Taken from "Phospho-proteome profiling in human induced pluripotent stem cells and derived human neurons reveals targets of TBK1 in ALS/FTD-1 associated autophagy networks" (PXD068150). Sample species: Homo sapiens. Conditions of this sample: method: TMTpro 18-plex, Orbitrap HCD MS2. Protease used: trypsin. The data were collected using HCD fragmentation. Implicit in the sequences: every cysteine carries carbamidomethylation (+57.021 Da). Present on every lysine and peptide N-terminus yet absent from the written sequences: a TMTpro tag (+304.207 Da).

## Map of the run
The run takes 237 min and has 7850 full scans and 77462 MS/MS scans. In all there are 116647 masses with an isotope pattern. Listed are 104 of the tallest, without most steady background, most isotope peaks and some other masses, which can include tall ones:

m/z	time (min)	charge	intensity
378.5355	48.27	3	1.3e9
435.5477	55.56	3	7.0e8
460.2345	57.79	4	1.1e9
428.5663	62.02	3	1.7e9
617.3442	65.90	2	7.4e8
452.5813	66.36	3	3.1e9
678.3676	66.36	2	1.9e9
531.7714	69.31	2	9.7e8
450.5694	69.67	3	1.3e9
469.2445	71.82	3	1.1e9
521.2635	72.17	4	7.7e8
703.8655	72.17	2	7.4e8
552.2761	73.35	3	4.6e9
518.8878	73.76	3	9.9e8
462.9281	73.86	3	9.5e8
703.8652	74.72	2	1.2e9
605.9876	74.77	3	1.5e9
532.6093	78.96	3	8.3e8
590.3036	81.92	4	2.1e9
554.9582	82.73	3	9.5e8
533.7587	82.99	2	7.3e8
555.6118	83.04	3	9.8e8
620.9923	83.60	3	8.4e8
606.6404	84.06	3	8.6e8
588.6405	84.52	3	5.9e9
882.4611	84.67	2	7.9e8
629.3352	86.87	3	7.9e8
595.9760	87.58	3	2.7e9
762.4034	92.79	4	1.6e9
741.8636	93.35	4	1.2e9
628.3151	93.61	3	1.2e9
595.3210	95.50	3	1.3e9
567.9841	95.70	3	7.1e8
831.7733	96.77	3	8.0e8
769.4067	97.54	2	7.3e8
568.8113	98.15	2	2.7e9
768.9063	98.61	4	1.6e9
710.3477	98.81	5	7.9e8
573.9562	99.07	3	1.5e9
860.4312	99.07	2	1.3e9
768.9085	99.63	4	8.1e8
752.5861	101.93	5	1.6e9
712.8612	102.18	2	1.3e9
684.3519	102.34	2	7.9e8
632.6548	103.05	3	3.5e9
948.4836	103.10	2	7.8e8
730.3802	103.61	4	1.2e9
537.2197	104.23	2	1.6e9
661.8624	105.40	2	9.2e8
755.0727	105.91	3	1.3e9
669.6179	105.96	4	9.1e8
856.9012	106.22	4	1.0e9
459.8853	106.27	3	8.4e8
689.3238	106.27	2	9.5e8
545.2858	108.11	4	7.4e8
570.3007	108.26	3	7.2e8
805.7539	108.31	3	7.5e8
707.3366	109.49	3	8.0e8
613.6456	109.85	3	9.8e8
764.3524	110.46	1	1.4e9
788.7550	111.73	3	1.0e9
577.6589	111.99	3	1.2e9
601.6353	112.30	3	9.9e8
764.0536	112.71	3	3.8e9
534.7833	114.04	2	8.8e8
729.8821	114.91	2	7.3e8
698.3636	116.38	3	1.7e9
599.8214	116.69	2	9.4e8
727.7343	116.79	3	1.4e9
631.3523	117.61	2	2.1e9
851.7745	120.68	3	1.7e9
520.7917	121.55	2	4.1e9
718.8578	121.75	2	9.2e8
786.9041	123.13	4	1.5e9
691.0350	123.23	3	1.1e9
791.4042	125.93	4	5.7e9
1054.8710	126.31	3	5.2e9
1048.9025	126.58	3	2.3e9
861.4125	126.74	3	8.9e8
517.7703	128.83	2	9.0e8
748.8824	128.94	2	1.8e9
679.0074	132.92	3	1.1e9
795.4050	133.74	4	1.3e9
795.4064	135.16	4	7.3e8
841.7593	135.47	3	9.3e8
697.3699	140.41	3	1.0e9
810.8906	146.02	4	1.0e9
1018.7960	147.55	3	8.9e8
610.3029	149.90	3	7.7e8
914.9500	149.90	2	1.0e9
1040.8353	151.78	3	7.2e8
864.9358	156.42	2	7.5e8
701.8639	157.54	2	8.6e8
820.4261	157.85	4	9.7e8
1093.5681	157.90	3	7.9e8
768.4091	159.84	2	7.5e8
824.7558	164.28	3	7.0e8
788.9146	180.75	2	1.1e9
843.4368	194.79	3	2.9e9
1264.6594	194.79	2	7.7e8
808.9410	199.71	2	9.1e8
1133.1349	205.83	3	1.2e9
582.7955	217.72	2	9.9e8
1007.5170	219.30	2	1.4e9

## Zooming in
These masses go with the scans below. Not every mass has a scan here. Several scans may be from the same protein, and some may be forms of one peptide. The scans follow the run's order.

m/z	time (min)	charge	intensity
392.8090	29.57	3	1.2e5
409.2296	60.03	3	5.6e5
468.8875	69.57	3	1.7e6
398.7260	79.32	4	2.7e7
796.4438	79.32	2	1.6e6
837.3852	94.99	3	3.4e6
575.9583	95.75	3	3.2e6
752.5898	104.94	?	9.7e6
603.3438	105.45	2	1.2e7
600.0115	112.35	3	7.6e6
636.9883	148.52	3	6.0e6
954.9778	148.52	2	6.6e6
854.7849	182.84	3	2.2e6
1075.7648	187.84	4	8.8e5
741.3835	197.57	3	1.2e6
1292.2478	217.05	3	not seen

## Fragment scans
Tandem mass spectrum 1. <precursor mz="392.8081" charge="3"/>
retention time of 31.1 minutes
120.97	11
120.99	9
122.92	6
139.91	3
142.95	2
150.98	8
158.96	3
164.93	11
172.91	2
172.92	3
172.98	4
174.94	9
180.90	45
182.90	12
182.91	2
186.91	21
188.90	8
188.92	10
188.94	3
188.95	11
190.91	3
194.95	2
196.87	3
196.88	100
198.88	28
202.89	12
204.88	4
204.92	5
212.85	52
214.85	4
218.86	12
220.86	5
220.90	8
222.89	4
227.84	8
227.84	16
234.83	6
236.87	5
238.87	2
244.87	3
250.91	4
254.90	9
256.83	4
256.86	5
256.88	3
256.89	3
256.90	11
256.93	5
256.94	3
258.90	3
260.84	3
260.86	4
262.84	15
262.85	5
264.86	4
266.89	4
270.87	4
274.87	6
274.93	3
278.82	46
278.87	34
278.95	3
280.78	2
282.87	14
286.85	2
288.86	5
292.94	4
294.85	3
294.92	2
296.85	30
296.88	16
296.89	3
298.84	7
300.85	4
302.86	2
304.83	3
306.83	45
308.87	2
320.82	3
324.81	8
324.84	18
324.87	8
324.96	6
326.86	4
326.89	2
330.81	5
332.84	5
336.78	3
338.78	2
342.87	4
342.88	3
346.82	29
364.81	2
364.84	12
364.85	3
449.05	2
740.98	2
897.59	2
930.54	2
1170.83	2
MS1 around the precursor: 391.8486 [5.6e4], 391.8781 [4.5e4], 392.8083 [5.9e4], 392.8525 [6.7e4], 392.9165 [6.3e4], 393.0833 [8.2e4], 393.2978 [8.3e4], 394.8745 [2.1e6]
Top hit: no peptide assigned

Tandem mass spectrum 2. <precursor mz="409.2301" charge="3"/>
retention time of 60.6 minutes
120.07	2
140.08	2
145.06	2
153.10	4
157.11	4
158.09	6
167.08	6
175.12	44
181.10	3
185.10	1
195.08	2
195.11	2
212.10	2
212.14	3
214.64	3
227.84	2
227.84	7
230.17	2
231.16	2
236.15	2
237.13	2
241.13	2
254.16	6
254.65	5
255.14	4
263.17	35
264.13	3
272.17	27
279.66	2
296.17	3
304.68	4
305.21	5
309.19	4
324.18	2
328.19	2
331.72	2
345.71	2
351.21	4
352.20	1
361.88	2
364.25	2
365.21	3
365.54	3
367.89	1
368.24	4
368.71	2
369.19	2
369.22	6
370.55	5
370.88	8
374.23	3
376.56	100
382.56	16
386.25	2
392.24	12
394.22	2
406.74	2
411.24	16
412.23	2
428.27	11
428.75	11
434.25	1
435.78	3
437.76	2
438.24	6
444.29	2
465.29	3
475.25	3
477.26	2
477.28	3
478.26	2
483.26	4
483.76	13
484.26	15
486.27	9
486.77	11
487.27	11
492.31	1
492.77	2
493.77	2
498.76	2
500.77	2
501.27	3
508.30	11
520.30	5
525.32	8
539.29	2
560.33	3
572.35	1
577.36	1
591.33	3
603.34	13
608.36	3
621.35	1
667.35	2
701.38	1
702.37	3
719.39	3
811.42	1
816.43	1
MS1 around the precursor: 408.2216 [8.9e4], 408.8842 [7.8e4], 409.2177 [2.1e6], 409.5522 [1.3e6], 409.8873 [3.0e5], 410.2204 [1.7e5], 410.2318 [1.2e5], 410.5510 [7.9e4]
Top hit: no peptide assigned

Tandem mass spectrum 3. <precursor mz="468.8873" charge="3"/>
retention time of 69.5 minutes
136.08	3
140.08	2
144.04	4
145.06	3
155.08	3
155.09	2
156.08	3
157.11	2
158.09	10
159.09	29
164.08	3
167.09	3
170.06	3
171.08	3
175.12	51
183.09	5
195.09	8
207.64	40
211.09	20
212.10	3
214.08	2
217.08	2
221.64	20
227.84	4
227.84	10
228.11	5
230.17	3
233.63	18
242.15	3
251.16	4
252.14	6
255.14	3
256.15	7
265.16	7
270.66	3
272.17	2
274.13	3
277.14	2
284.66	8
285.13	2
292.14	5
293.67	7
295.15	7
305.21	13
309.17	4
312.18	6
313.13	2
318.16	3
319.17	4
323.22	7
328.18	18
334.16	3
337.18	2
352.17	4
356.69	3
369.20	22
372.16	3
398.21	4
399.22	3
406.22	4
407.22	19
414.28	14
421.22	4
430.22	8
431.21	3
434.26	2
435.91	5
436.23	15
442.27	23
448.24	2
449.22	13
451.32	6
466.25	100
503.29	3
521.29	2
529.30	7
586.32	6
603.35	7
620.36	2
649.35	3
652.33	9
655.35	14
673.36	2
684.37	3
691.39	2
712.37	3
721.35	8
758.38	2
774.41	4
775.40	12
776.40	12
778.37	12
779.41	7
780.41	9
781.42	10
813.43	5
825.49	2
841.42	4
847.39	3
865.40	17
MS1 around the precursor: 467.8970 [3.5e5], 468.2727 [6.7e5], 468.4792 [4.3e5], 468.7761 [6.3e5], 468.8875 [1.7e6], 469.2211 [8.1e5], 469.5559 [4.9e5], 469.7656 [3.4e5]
Top hit: HSGS[+79.9663]WPGHR [0.99]
Labelled peaks: 175.12 -> y1, 312.18 -> y2, 369.20 -> y3, 466.25 -> y4, 233.63 -> y4++, 652.33 -> y5, 442.27 -> b1, 221.64 -> b1++, 529.30 -> b2, 265.16 -> b2++, 586.32 -> b3, 293.67 -> b3++, 157.11 -> y1-H2O, 158.09 -> y1-NH3, 295.15 -> y2-NH3, 352.17 -> y3-NH3, 448.24 -> y4-H2O, 449.22 -> y4-NH3, 318.16 -> y5-NH3++, 721.35 -> y6-H3PO4, 778.37 -> y7-H3PO4, 865.40 -> y8-H3PO4, 256.15 -> b2-H2O++, 284.66 -> b3-H2O++, 655.35 -> b4-H3PO4, 328.18 -> b4-H3PO4++, 841.42 -> b5-H3PO4, 421.22 -> b5-H3PO4++, 414.28 -> a1, 436.23 -> precursor-H3PO4+++, 145.06 -> int(SG), 155.08 -> int(PG), 167.09 -> int(GH-CO), 195.09 -> int(GH), 292.14 -> int(PGH), 159.09 -> Imm-W, 305.21 -> tag ion

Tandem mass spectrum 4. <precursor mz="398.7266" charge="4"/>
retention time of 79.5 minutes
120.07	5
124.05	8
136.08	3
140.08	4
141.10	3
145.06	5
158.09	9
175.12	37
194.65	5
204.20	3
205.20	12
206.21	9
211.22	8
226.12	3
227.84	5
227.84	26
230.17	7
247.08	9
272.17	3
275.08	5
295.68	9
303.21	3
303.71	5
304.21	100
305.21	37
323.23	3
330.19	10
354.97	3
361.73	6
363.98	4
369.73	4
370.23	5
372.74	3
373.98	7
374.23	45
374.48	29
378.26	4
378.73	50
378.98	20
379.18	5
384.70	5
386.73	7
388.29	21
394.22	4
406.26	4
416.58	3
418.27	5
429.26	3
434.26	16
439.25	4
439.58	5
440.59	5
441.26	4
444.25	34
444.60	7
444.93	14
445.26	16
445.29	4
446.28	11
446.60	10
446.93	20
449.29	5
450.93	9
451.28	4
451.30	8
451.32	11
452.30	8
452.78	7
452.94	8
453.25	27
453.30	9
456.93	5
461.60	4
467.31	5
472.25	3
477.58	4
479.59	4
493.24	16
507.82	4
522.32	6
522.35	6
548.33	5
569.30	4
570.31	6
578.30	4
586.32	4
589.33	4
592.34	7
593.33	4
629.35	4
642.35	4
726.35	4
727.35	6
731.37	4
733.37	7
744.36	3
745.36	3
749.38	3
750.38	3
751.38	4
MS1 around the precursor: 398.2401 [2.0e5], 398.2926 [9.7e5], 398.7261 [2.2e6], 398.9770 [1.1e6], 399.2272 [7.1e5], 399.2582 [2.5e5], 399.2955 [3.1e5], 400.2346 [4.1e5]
Top hit: ERS[+79.9663]LDKR [0.99]
Labelled peaks: 175.12 -> y1, 304.21 -> y2++, 361.73 -> y3++, 418.27 -> y4++, 434.26 -> b1, 295.68 -> b2++, 379.18 -> b3++, 493.24 -> b5++, 158.09 -> y1-NH3, 452.78 -> y5-H3PO4++, 330.19 -> b3-H3PO4++, 386.73 -> b4-H3PO4++, 444.25 -> b5-H3PO4++, 406.26 -> a1, 374.23 -> precursor-H3PO4++++, 394.22 -> precursor-H2O++++, 305.21 -> tag ion, 374.48 -> precursor-H3PO4++++ 13C

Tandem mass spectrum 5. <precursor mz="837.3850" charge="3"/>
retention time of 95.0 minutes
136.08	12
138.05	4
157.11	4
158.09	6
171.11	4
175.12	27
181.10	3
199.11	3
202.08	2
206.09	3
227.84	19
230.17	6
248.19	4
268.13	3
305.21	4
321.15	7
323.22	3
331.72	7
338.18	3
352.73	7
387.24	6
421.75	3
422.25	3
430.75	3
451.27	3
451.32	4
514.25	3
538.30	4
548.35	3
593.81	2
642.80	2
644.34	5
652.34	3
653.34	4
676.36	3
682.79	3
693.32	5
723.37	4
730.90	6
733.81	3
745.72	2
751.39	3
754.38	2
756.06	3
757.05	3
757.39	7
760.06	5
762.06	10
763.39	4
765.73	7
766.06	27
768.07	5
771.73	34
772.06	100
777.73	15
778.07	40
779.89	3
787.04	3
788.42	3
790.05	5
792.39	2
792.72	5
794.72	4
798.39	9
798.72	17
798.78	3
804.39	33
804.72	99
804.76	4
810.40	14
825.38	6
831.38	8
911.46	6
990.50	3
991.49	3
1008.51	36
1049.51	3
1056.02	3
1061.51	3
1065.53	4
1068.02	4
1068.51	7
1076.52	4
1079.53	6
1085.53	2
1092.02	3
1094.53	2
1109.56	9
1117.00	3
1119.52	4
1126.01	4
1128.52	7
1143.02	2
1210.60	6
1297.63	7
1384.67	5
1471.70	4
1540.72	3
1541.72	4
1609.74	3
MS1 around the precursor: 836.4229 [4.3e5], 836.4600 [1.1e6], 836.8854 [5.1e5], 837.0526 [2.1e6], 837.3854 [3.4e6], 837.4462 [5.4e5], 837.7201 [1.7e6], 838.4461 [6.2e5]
Top hit: SRRS[+79.9663]SS[+79.9663]SSTTPTSANSLYR via the M+1 peak [0.75] or SRRS[+79.9663]S[+79.9663]SSSTTPTSANSLYR via the M+1 peak [0.20]
Localization is not certain.
Labelled peaks (top candidate): 175.12 -> y1, 338.18 -> y2, 451.27 -> y3, 538.30 -> y4, 652.34 -> y5, 723.37 -> y6, 911.46 -> y8, 1008.51 -> y9, 1109.56 -> y10, 1210.60 -> y11, 1297.63 -> y12, 1384.67 -> y13, 548.35 -> b2, 352.73 -> b3++, 157.11 -> y1-H2O, 158.09 -> y1-NH3, 321.15 -> y2-NH3, 990.50 -> y9-H2O, 991.49 -> y9-NH3, 1540.72 -> y15-H3PO4, 387.24 -> b4-H3PO4++, 430.75 -> b5-H3PO4++, 514.25 -> b6-H3PO4++, 804.39 -> precursor-H3PO4+++, 831.38 -> precursor-NH3+++, 136.08 -> Imm-Y, 305.21 -> tag ion, 653.34 -> y5 13C, 804.72 -> precursor-H3PO4+++ 13C, 1541.72 -> y15-H3PO4 13C

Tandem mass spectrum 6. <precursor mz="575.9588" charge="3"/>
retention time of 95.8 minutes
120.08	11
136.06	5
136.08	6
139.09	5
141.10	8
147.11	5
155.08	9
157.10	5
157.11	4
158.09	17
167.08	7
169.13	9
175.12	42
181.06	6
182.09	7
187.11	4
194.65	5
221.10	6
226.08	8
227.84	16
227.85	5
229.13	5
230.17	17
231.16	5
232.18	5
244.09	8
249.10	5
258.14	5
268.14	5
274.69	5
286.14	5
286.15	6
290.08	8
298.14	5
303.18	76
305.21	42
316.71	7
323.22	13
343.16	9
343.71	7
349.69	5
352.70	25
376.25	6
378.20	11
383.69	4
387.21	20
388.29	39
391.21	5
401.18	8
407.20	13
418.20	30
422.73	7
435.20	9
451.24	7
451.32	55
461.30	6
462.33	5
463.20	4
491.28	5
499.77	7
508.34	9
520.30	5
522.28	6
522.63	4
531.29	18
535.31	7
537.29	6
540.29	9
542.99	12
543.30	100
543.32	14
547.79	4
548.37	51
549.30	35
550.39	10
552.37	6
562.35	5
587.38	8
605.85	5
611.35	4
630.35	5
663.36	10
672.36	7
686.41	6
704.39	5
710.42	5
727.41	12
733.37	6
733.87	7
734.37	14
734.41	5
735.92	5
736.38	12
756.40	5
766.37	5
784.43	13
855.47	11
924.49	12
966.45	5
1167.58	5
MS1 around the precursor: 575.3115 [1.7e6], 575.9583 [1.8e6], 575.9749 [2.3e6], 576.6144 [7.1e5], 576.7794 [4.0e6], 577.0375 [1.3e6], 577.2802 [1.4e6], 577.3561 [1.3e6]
Top hit: RQDS[+79.9663]AGPVLDGAR [0.99]
Labelled peaks: 175.12 -> y1, 303.18 -> y3, 418.20 -> y4, 531.29 -> y5, 630.35 -> y6, 727.41 -> y7, 784.43 -> y8, 855.47 -> y9, 231.16 -> b1++, 704.39 -> b3, 352.70 -> b3++, 157.11 -> y1-H2O, 158.09 -> y1-NH3, 229.13 -> y2-NH3, 286.15 -> y3-NH3, 401.18 -> y4-NH3, 924.49 -> y10-H3PO4, 1167.58 -> y12-H3PO4, 387.21 -> b4-H3PO4++, 422.73 -> b5-H3PO4++, 451.24 -> b6-H3PO4++, 499.77 -> b7-H3PO4++, 549.30 -> b8-H3PO4++, 605.85 -> b9-H3PO4++, 663.36 -> b10-H3PO4++, 543.30 -> precursor-H3PO4+++, 155.08 -> int(GP), 244.09 -> int(QD), 286.14 -> int(LDG), 305.21 -> tag ion

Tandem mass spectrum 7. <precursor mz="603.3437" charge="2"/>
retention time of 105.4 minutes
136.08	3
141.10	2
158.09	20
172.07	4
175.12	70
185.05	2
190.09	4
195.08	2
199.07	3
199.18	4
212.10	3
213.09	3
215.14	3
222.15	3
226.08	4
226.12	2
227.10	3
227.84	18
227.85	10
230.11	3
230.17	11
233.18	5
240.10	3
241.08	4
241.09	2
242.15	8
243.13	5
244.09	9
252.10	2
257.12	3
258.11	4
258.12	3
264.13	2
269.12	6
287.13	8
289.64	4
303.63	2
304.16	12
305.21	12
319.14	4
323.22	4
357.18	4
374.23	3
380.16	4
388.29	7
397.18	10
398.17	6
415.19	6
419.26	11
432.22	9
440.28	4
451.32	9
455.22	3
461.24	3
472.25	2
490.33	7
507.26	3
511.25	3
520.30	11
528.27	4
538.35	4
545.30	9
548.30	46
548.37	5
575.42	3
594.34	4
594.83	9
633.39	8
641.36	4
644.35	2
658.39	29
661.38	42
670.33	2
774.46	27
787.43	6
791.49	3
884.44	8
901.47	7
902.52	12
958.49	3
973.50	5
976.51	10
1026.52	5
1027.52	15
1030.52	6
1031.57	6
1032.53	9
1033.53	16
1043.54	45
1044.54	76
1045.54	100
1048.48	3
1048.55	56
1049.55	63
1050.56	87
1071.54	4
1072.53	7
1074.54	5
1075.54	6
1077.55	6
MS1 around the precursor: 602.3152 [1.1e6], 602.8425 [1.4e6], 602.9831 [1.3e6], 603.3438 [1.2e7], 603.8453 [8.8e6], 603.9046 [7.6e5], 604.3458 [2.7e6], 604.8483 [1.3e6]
Top hit: NELLQER [0.99]
Labelled peaks: 175.12 -> y1, 304.16 -> y2, 432.22 -> y3, 545.30 -> y4, 658.39 -> y5, 787.43 -> y6, 419.26 -> b1, 548.30 -> b2, 661.38 -> b3, 774.46 -> b4, 902.52 -> b5, 1031.57 -> b6, 158.09 -> y1-NH3, 287.13 -> y2-NH3, 415.19 -> y3-NH3, 528.27 -> y4-NH3, 641.36 -> y5-NH3, 644.35 -> b3-NH3, 520.30 -> a2, 633.39 -> a3, 594.34 -> precursor-H2O++, 594.83 -> precursor-NH3++, 305.21 -> tag ion

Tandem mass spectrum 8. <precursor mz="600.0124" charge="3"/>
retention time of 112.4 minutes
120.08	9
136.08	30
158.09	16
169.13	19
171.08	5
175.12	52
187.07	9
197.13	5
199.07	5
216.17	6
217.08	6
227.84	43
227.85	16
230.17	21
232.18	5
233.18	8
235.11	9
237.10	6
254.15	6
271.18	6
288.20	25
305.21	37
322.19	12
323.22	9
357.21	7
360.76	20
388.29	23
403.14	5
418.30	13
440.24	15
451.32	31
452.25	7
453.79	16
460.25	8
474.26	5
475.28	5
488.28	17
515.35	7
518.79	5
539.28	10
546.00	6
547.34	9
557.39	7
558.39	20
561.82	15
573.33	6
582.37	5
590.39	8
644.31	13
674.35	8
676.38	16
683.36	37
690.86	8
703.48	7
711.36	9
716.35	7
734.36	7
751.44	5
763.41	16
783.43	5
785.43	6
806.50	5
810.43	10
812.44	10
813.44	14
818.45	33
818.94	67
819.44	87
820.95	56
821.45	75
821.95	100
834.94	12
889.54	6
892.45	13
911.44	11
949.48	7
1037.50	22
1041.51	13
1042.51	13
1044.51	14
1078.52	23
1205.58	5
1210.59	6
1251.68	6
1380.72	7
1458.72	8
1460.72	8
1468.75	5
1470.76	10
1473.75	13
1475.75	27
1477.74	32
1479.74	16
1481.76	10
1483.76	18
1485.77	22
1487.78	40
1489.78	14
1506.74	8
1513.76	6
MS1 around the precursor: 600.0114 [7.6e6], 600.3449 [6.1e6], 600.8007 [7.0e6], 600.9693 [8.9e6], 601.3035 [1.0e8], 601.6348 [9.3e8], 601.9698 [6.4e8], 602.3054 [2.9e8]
Top hit: LEESEGELRK [0.90]
Labelled peaks: 451.32 -> y1, 360.76 -> y3++, 453.79 -> y5++, 561.82 -> y7++, 1251.68 -> y8, 1380.72 -> y9, 690.86 -> y9++, 418.30 -> b1, 547.34 -> b2, 676.38 -> b3, 763.41 -> b4, 892.45 -> b5, 949.48 -> b6, 1078.52 -> b7, 674.35 -> b9++, 590.39 -> y2-NH3, 703.48 -> y3-NH3, 889.54 -> y5-NH3, 305.21 -> tag ion

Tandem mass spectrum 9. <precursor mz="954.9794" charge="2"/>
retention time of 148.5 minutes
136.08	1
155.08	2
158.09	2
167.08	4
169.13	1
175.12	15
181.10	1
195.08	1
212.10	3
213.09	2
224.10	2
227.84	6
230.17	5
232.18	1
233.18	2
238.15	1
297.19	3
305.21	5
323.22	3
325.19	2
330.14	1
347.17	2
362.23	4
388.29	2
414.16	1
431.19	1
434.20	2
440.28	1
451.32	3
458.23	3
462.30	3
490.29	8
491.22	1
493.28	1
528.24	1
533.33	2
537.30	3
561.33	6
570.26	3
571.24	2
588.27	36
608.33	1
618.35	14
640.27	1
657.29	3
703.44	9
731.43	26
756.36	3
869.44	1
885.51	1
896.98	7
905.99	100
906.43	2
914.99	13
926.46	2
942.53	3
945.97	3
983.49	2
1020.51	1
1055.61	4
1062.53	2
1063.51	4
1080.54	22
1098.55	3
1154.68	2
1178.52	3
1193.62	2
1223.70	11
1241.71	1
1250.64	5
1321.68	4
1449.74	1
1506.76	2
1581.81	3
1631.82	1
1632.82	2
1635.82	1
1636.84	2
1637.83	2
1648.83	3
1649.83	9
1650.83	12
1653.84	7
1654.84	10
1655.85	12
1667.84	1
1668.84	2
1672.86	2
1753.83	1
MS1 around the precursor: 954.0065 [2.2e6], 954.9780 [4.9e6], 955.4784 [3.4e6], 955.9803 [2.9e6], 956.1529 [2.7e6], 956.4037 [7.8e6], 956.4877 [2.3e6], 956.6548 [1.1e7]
Top hit: GQAGLPGGLVS[+79.9663]PGSGDR [0.99]
Labelled peaks: 175.12 -> y1, 347.17 -> y3, 434.20 -> y4, 491.22 -> y5, 588.27 -> y6, 1178.52 -> y12, 362.23 -> b1, 490.29 -> b2, 561.33 -> b3, 618.35 -> b4, 731.43 -> b5, 885.51 -> b7, 942.53 -> b8, 1055.61 -> b9, 1154.68 -> b10, 1321.68 -> b11, 158.09 -> y1-NH3, 330.14 -> y3-NH3, 570.26 -> y6-H2O, 571.24 -> y6-NH3, 657.29 -> y7-H3PO4, 756.36 -> y8-H3PO4, 869.44 -> y9-H3PO4, 926.46 -> y10-H3PO4, 983.49 -> y11-H3PO4, 1080.54 -> y12-H3PO4, 1193.62 -> y13-H3PO4, 1250.64 -> y14-H3PO4, 1449.74 -> y16-H3PO4, 1223.70 -> b11-H3PO4, 1636.84 -> b16-H3PO4, 462.30 -> a2, 533.33 -> a3, 703.44 -> a5, 905.99 -> precursor-H3PO4++, 945.97 -> precursor-H2O++, 155.08 -> int(PG), 212.10 -> int(PGG), 325.19 -> int(GLPG), 414.16 -> int(PGSGD), 305.21 -> tag ion, 1637.83 -> b16-H3PO4 13C

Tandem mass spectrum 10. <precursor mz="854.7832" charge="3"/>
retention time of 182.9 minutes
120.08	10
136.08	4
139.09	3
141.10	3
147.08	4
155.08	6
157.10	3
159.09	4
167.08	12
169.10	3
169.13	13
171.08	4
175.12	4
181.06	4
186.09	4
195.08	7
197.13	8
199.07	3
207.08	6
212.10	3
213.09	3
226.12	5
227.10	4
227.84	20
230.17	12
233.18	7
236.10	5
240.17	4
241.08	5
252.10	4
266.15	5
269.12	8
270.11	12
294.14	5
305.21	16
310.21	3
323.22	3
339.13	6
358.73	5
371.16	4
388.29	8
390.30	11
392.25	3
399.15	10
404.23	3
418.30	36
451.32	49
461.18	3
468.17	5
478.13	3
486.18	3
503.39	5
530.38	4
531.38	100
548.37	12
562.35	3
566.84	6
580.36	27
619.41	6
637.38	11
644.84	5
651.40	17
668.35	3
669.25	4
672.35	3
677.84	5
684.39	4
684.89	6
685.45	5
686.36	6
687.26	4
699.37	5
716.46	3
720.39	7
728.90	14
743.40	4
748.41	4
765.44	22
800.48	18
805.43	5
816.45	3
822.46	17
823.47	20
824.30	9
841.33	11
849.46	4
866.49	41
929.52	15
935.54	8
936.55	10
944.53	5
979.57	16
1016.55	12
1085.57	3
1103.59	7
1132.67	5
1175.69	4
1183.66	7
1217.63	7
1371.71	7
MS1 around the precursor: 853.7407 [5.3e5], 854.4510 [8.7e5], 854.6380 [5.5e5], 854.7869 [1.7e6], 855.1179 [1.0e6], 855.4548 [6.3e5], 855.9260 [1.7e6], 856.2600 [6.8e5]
Top hit: IIPGDESSNAT[+79.9663]LLTNAEK via the M+1 peak [0.99]
Labelled peaks: 451.32 -> y1, 580.36 -> y2, 651.40 -> y3, 765.44 -> y4, 866.49 -> y5, 979.57 -> y6, 418.30 -> b1, 531.38 -> b2, 685.45 -> b4, 800.48 -> b5, 929.52 -> b6, 1016.55 -> b7, 1103.59 -> b8, 1217.63 -> b9, 562.35 -> y2-H2O, 748.41 -> y4-NH3, 849.46 -> y5-NH3, 1175.69 -> y8-H3PO4, 1085.57 -> b8-H2O, 1371.71 -> b11-H3PO4, 390.30 -> a1, 503.39 -> a2, 155.08 -> int(PG), 186.09 -> int(NA), 270.11 -> int(PGD), 399.15 -> int(PGDE), 486.18 -> int(PGDES), 305.21 -> tag ion

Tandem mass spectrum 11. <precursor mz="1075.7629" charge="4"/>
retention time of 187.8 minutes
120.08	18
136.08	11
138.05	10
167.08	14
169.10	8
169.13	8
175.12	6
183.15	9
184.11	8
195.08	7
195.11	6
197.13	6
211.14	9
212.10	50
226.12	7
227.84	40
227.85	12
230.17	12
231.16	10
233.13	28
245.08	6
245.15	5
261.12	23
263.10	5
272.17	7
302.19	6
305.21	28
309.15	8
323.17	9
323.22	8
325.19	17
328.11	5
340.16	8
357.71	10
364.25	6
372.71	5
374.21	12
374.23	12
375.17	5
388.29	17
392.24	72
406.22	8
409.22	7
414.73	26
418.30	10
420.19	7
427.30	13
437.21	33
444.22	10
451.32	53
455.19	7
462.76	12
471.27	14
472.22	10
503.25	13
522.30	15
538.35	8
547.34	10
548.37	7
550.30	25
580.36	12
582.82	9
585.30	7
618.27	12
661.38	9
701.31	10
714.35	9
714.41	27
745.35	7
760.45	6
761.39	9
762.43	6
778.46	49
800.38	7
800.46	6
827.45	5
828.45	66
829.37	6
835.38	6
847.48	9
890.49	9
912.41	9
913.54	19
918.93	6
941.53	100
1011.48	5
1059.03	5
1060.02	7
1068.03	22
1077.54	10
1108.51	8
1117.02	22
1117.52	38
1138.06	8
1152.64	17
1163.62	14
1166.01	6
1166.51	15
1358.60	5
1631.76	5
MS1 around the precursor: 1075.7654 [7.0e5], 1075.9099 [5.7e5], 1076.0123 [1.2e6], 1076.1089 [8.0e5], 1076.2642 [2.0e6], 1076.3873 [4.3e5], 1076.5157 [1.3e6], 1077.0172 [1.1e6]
Top hit: SPPQNIPNPYLEDTVPINVCGGHS[+79.9663]QQQS[+79.9663]PTEK [0.90]
Labelled peaks: 451.32 -> y1, 580.36 -> y2, 778.46 -> y4, 1166.01 -> y17++, 392.24 -> b1, 714.41 -> b4, 828.45 -> b5, 941.53 -> b6, 1152.64 -> b8, 760.45 -> y4-H2O, 847.48 -> y5-H3PO4, 1117.02 -> y17-H3PO4++, 364.25 -> a1, 800.46 -> a5, 913.54 -> a6, 309.15 -> int(PNP), 323.17 -> int(PPQ), 325.19 -> int(NIP), 340.16 -> int(PQN), 374.21 -> int(PYL), 375.17 -> int(NPY), 437.21 -> int(PPQN), 472.22 -> int(PNPY), 503.25 -> int(PYLE), 550.30 -> int(PPQNI), 585.30 -> int(PNPYL), 618.27 -> int(PYLED), 714.35 -> int(PNPYLE), 136.08 -> Imm-Y, 305.21 -> tag ion, 1117.52 -> y17-H3PO4++ 13C, 1166.51 -> y17++ 13C

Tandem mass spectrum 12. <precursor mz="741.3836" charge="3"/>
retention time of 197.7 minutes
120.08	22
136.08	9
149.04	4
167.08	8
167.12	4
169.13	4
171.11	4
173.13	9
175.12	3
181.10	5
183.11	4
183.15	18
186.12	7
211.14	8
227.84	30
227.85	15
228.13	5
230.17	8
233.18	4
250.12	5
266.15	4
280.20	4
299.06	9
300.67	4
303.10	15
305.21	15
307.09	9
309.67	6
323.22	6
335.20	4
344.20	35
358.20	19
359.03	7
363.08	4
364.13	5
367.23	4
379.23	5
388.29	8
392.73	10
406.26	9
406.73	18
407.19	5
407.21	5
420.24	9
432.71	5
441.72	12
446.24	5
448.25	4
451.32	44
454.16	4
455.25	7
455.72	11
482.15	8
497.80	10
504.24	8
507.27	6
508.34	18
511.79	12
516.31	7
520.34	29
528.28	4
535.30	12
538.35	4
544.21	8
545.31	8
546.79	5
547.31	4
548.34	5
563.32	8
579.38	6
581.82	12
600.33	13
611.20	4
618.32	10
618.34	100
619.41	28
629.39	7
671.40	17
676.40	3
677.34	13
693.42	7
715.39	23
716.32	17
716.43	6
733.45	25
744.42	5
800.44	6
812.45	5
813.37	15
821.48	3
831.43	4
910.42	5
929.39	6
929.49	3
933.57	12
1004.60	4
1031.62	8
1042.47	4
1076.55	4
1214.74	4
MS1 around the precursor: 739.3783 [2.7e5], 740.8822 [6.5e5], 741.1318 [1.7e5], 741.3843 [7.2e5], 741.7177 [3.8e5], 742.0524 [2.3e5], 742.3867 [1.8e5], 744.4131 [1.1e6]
Top hit: TET[+79.9663]PPPLASLNVS[+79.9663]K [0.99]
Labelled peaks: 451.32 -> y1, 618.32 -> y2, 831.43 -> y4, 406.26 -> b1, 535.30 -> b2, 716.32 -> b3, 813.37 -> b4, 910.42 -> b5, 520.34 -> y2-H3PO4, 619.41 -> y3-H3PO4, 733.45 -> y4-H3PO4, 367.23 -> y4-H3PO4++, 933.57 -> y6-H3PO4, 507.27 -> y6-H2O++, 1004.60 -> y7-H3PO4, 1214.74 -> y9-H3PO4, 618.34 -> b3-H3PO4, 715.39 -> b4-H3PO4, 812.45 -> b5-H3PO4, 379.23 -> int(PPLA), 563.32 -> int(PPPLAS), 305.21 -> tag ion

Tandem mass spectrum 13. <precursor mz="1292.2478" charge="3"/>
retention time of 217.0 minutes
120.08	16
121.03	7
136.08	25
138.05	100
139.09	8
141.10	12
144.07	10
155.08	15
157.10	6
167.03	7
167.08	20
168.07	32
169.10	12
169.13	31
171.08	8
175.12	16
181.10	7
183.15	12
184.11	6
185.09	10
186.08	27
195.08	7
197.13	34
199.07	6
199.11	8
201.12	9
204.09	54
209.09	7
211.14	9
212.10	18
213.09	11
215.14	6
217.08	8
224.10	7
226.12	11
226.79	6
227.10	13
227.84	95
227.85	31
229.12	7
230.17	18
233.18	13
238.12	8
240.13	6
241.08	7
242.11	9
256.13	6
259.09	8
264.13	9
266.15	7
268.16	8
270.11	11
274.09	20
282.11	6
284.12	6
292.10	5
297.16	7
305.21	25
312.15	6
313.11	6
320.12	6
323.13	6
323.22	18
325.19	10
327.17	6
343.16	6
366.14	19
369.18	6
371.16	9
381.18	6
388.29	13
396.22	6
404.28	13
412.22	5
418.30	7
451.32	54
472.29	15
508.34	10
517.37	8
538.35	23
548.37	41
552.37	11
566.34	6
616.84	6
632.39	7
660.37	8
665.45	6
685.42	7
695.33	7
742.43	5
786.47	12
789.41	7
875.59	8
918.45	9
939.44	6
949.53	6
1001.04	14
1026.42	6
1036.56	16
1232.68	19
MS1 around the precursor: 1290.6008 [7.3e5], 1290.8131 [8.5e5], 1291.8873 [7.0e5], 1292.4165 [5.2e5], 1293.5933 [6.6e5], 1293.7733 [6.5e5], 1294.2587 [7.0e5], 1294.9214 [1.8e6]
Top hit: VLDDM[+15.9949]DDDDDLSTDGGSLY[+79.9663]EAPVSYTFSK [0.30] or VLDDM[+15.9949]DDDDDLS[+79.9663]TDGGSLYEAPVSYTFSK [0.25] or VLDDM[+15.9949]DDDDDLSTDGGS[+79.9663]LYEAPVSYTFSK [0.20] or VLDDM[+15.9949]DDDDDLST[+79.9663]DGGSLYEAPVSYTFSK [0.10]
Localization is not certain.
Labelled peaks (top candidate): 451.32 -> y1, 538.35 -> y2, 685.42 -> y3, 786.47 -> y4, 949.53 -> y5, 1036.56 -> y6, 1232.68 -> y8, 616.84 -> y8++, 404.28 -> b1, 517.37 -> b2, 632.39 -> b3, 120.08 -> Imm-F, 136.08 -> Imm-Y, 305.21 -> tag ion

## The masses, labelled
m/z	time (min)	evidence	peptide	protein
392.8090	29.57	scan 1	no label	-
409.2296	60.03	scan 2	no label	-
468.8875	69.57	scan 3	HSGS[+79.9663]WPGHR	JCAD
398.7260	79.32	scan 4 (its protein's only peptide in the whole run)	ERS[+79.9663]LDKR	MAGI1 (rests on one peptide)
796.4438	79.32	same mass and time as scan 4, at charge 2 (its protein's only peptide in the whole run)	ERS[+79.9663]LDKR	MAGI1 (rests on one peptide)
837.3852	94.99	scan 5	SRRS[+79.9663]SS[+79.9663]SSTTPTSANSLYR via the M+1 peak (site uncertain)	CGNL1
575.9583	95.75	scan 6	RQDS[+79.9663]AGPVLDGAR	CGNL1
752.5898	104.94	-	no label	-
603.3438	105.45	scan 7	NELLQER	CGNL1
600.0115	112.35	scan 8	LEESEGELRK	CGNL1
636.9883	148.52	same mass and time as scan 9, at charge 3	GQAGLPGGLVS[+79.9663]PGSGDR	JCAD
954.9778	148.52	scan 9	GQAGLPGGLVS[+79.9663]PGSGDR	JCAD
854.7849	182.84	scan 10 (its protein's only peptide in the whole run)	IIPGDESSNAT[+79.9663]LLTNAEK via the M+1 peak	MAGI1 (rests on one peptide)
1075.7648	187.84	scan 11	SPPQNIPNPYLEDTVPINVCGGHS[+79.9663]QQQS[+79.9663]PTEK	JCAD
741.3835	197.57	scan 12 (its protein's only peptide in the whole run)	TET[+79.9663]PPPLASLNVS[+79.9663]K	LSM12 (rests on one peptide)
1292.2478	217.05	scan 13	VLDDM[+15.9949]DDDDDLSTDGGSLY[+79.9663]EAPVSYTFSK (site uncertain)	CGNL1

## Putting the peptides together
- Scans 3, 9 and 11: 3 peptides of Junctional cadherin 5-associated protein (JCAD, Q9P266). These scans cover residues 348-379, 677-685 and 1294-1310 of its 1359 residues.
- Scans 4 and 10: 2 peptides of Membrane-associated guanylate kinase, WW and PDZ domain-containing protein 1 (MAGI1, Q96QZ7). These scans cover residues 1090-1107 and 1441-1447 of its 1491 residues.
- Scans 5, 6, 7, 8 and 13: 5 peptides of Cingulin-like protein 1 (CGNL1, Q0VF96). These scans cover residues 280-311, 672-681, 1103-1109 and 1266-1294 of its 1302 residues.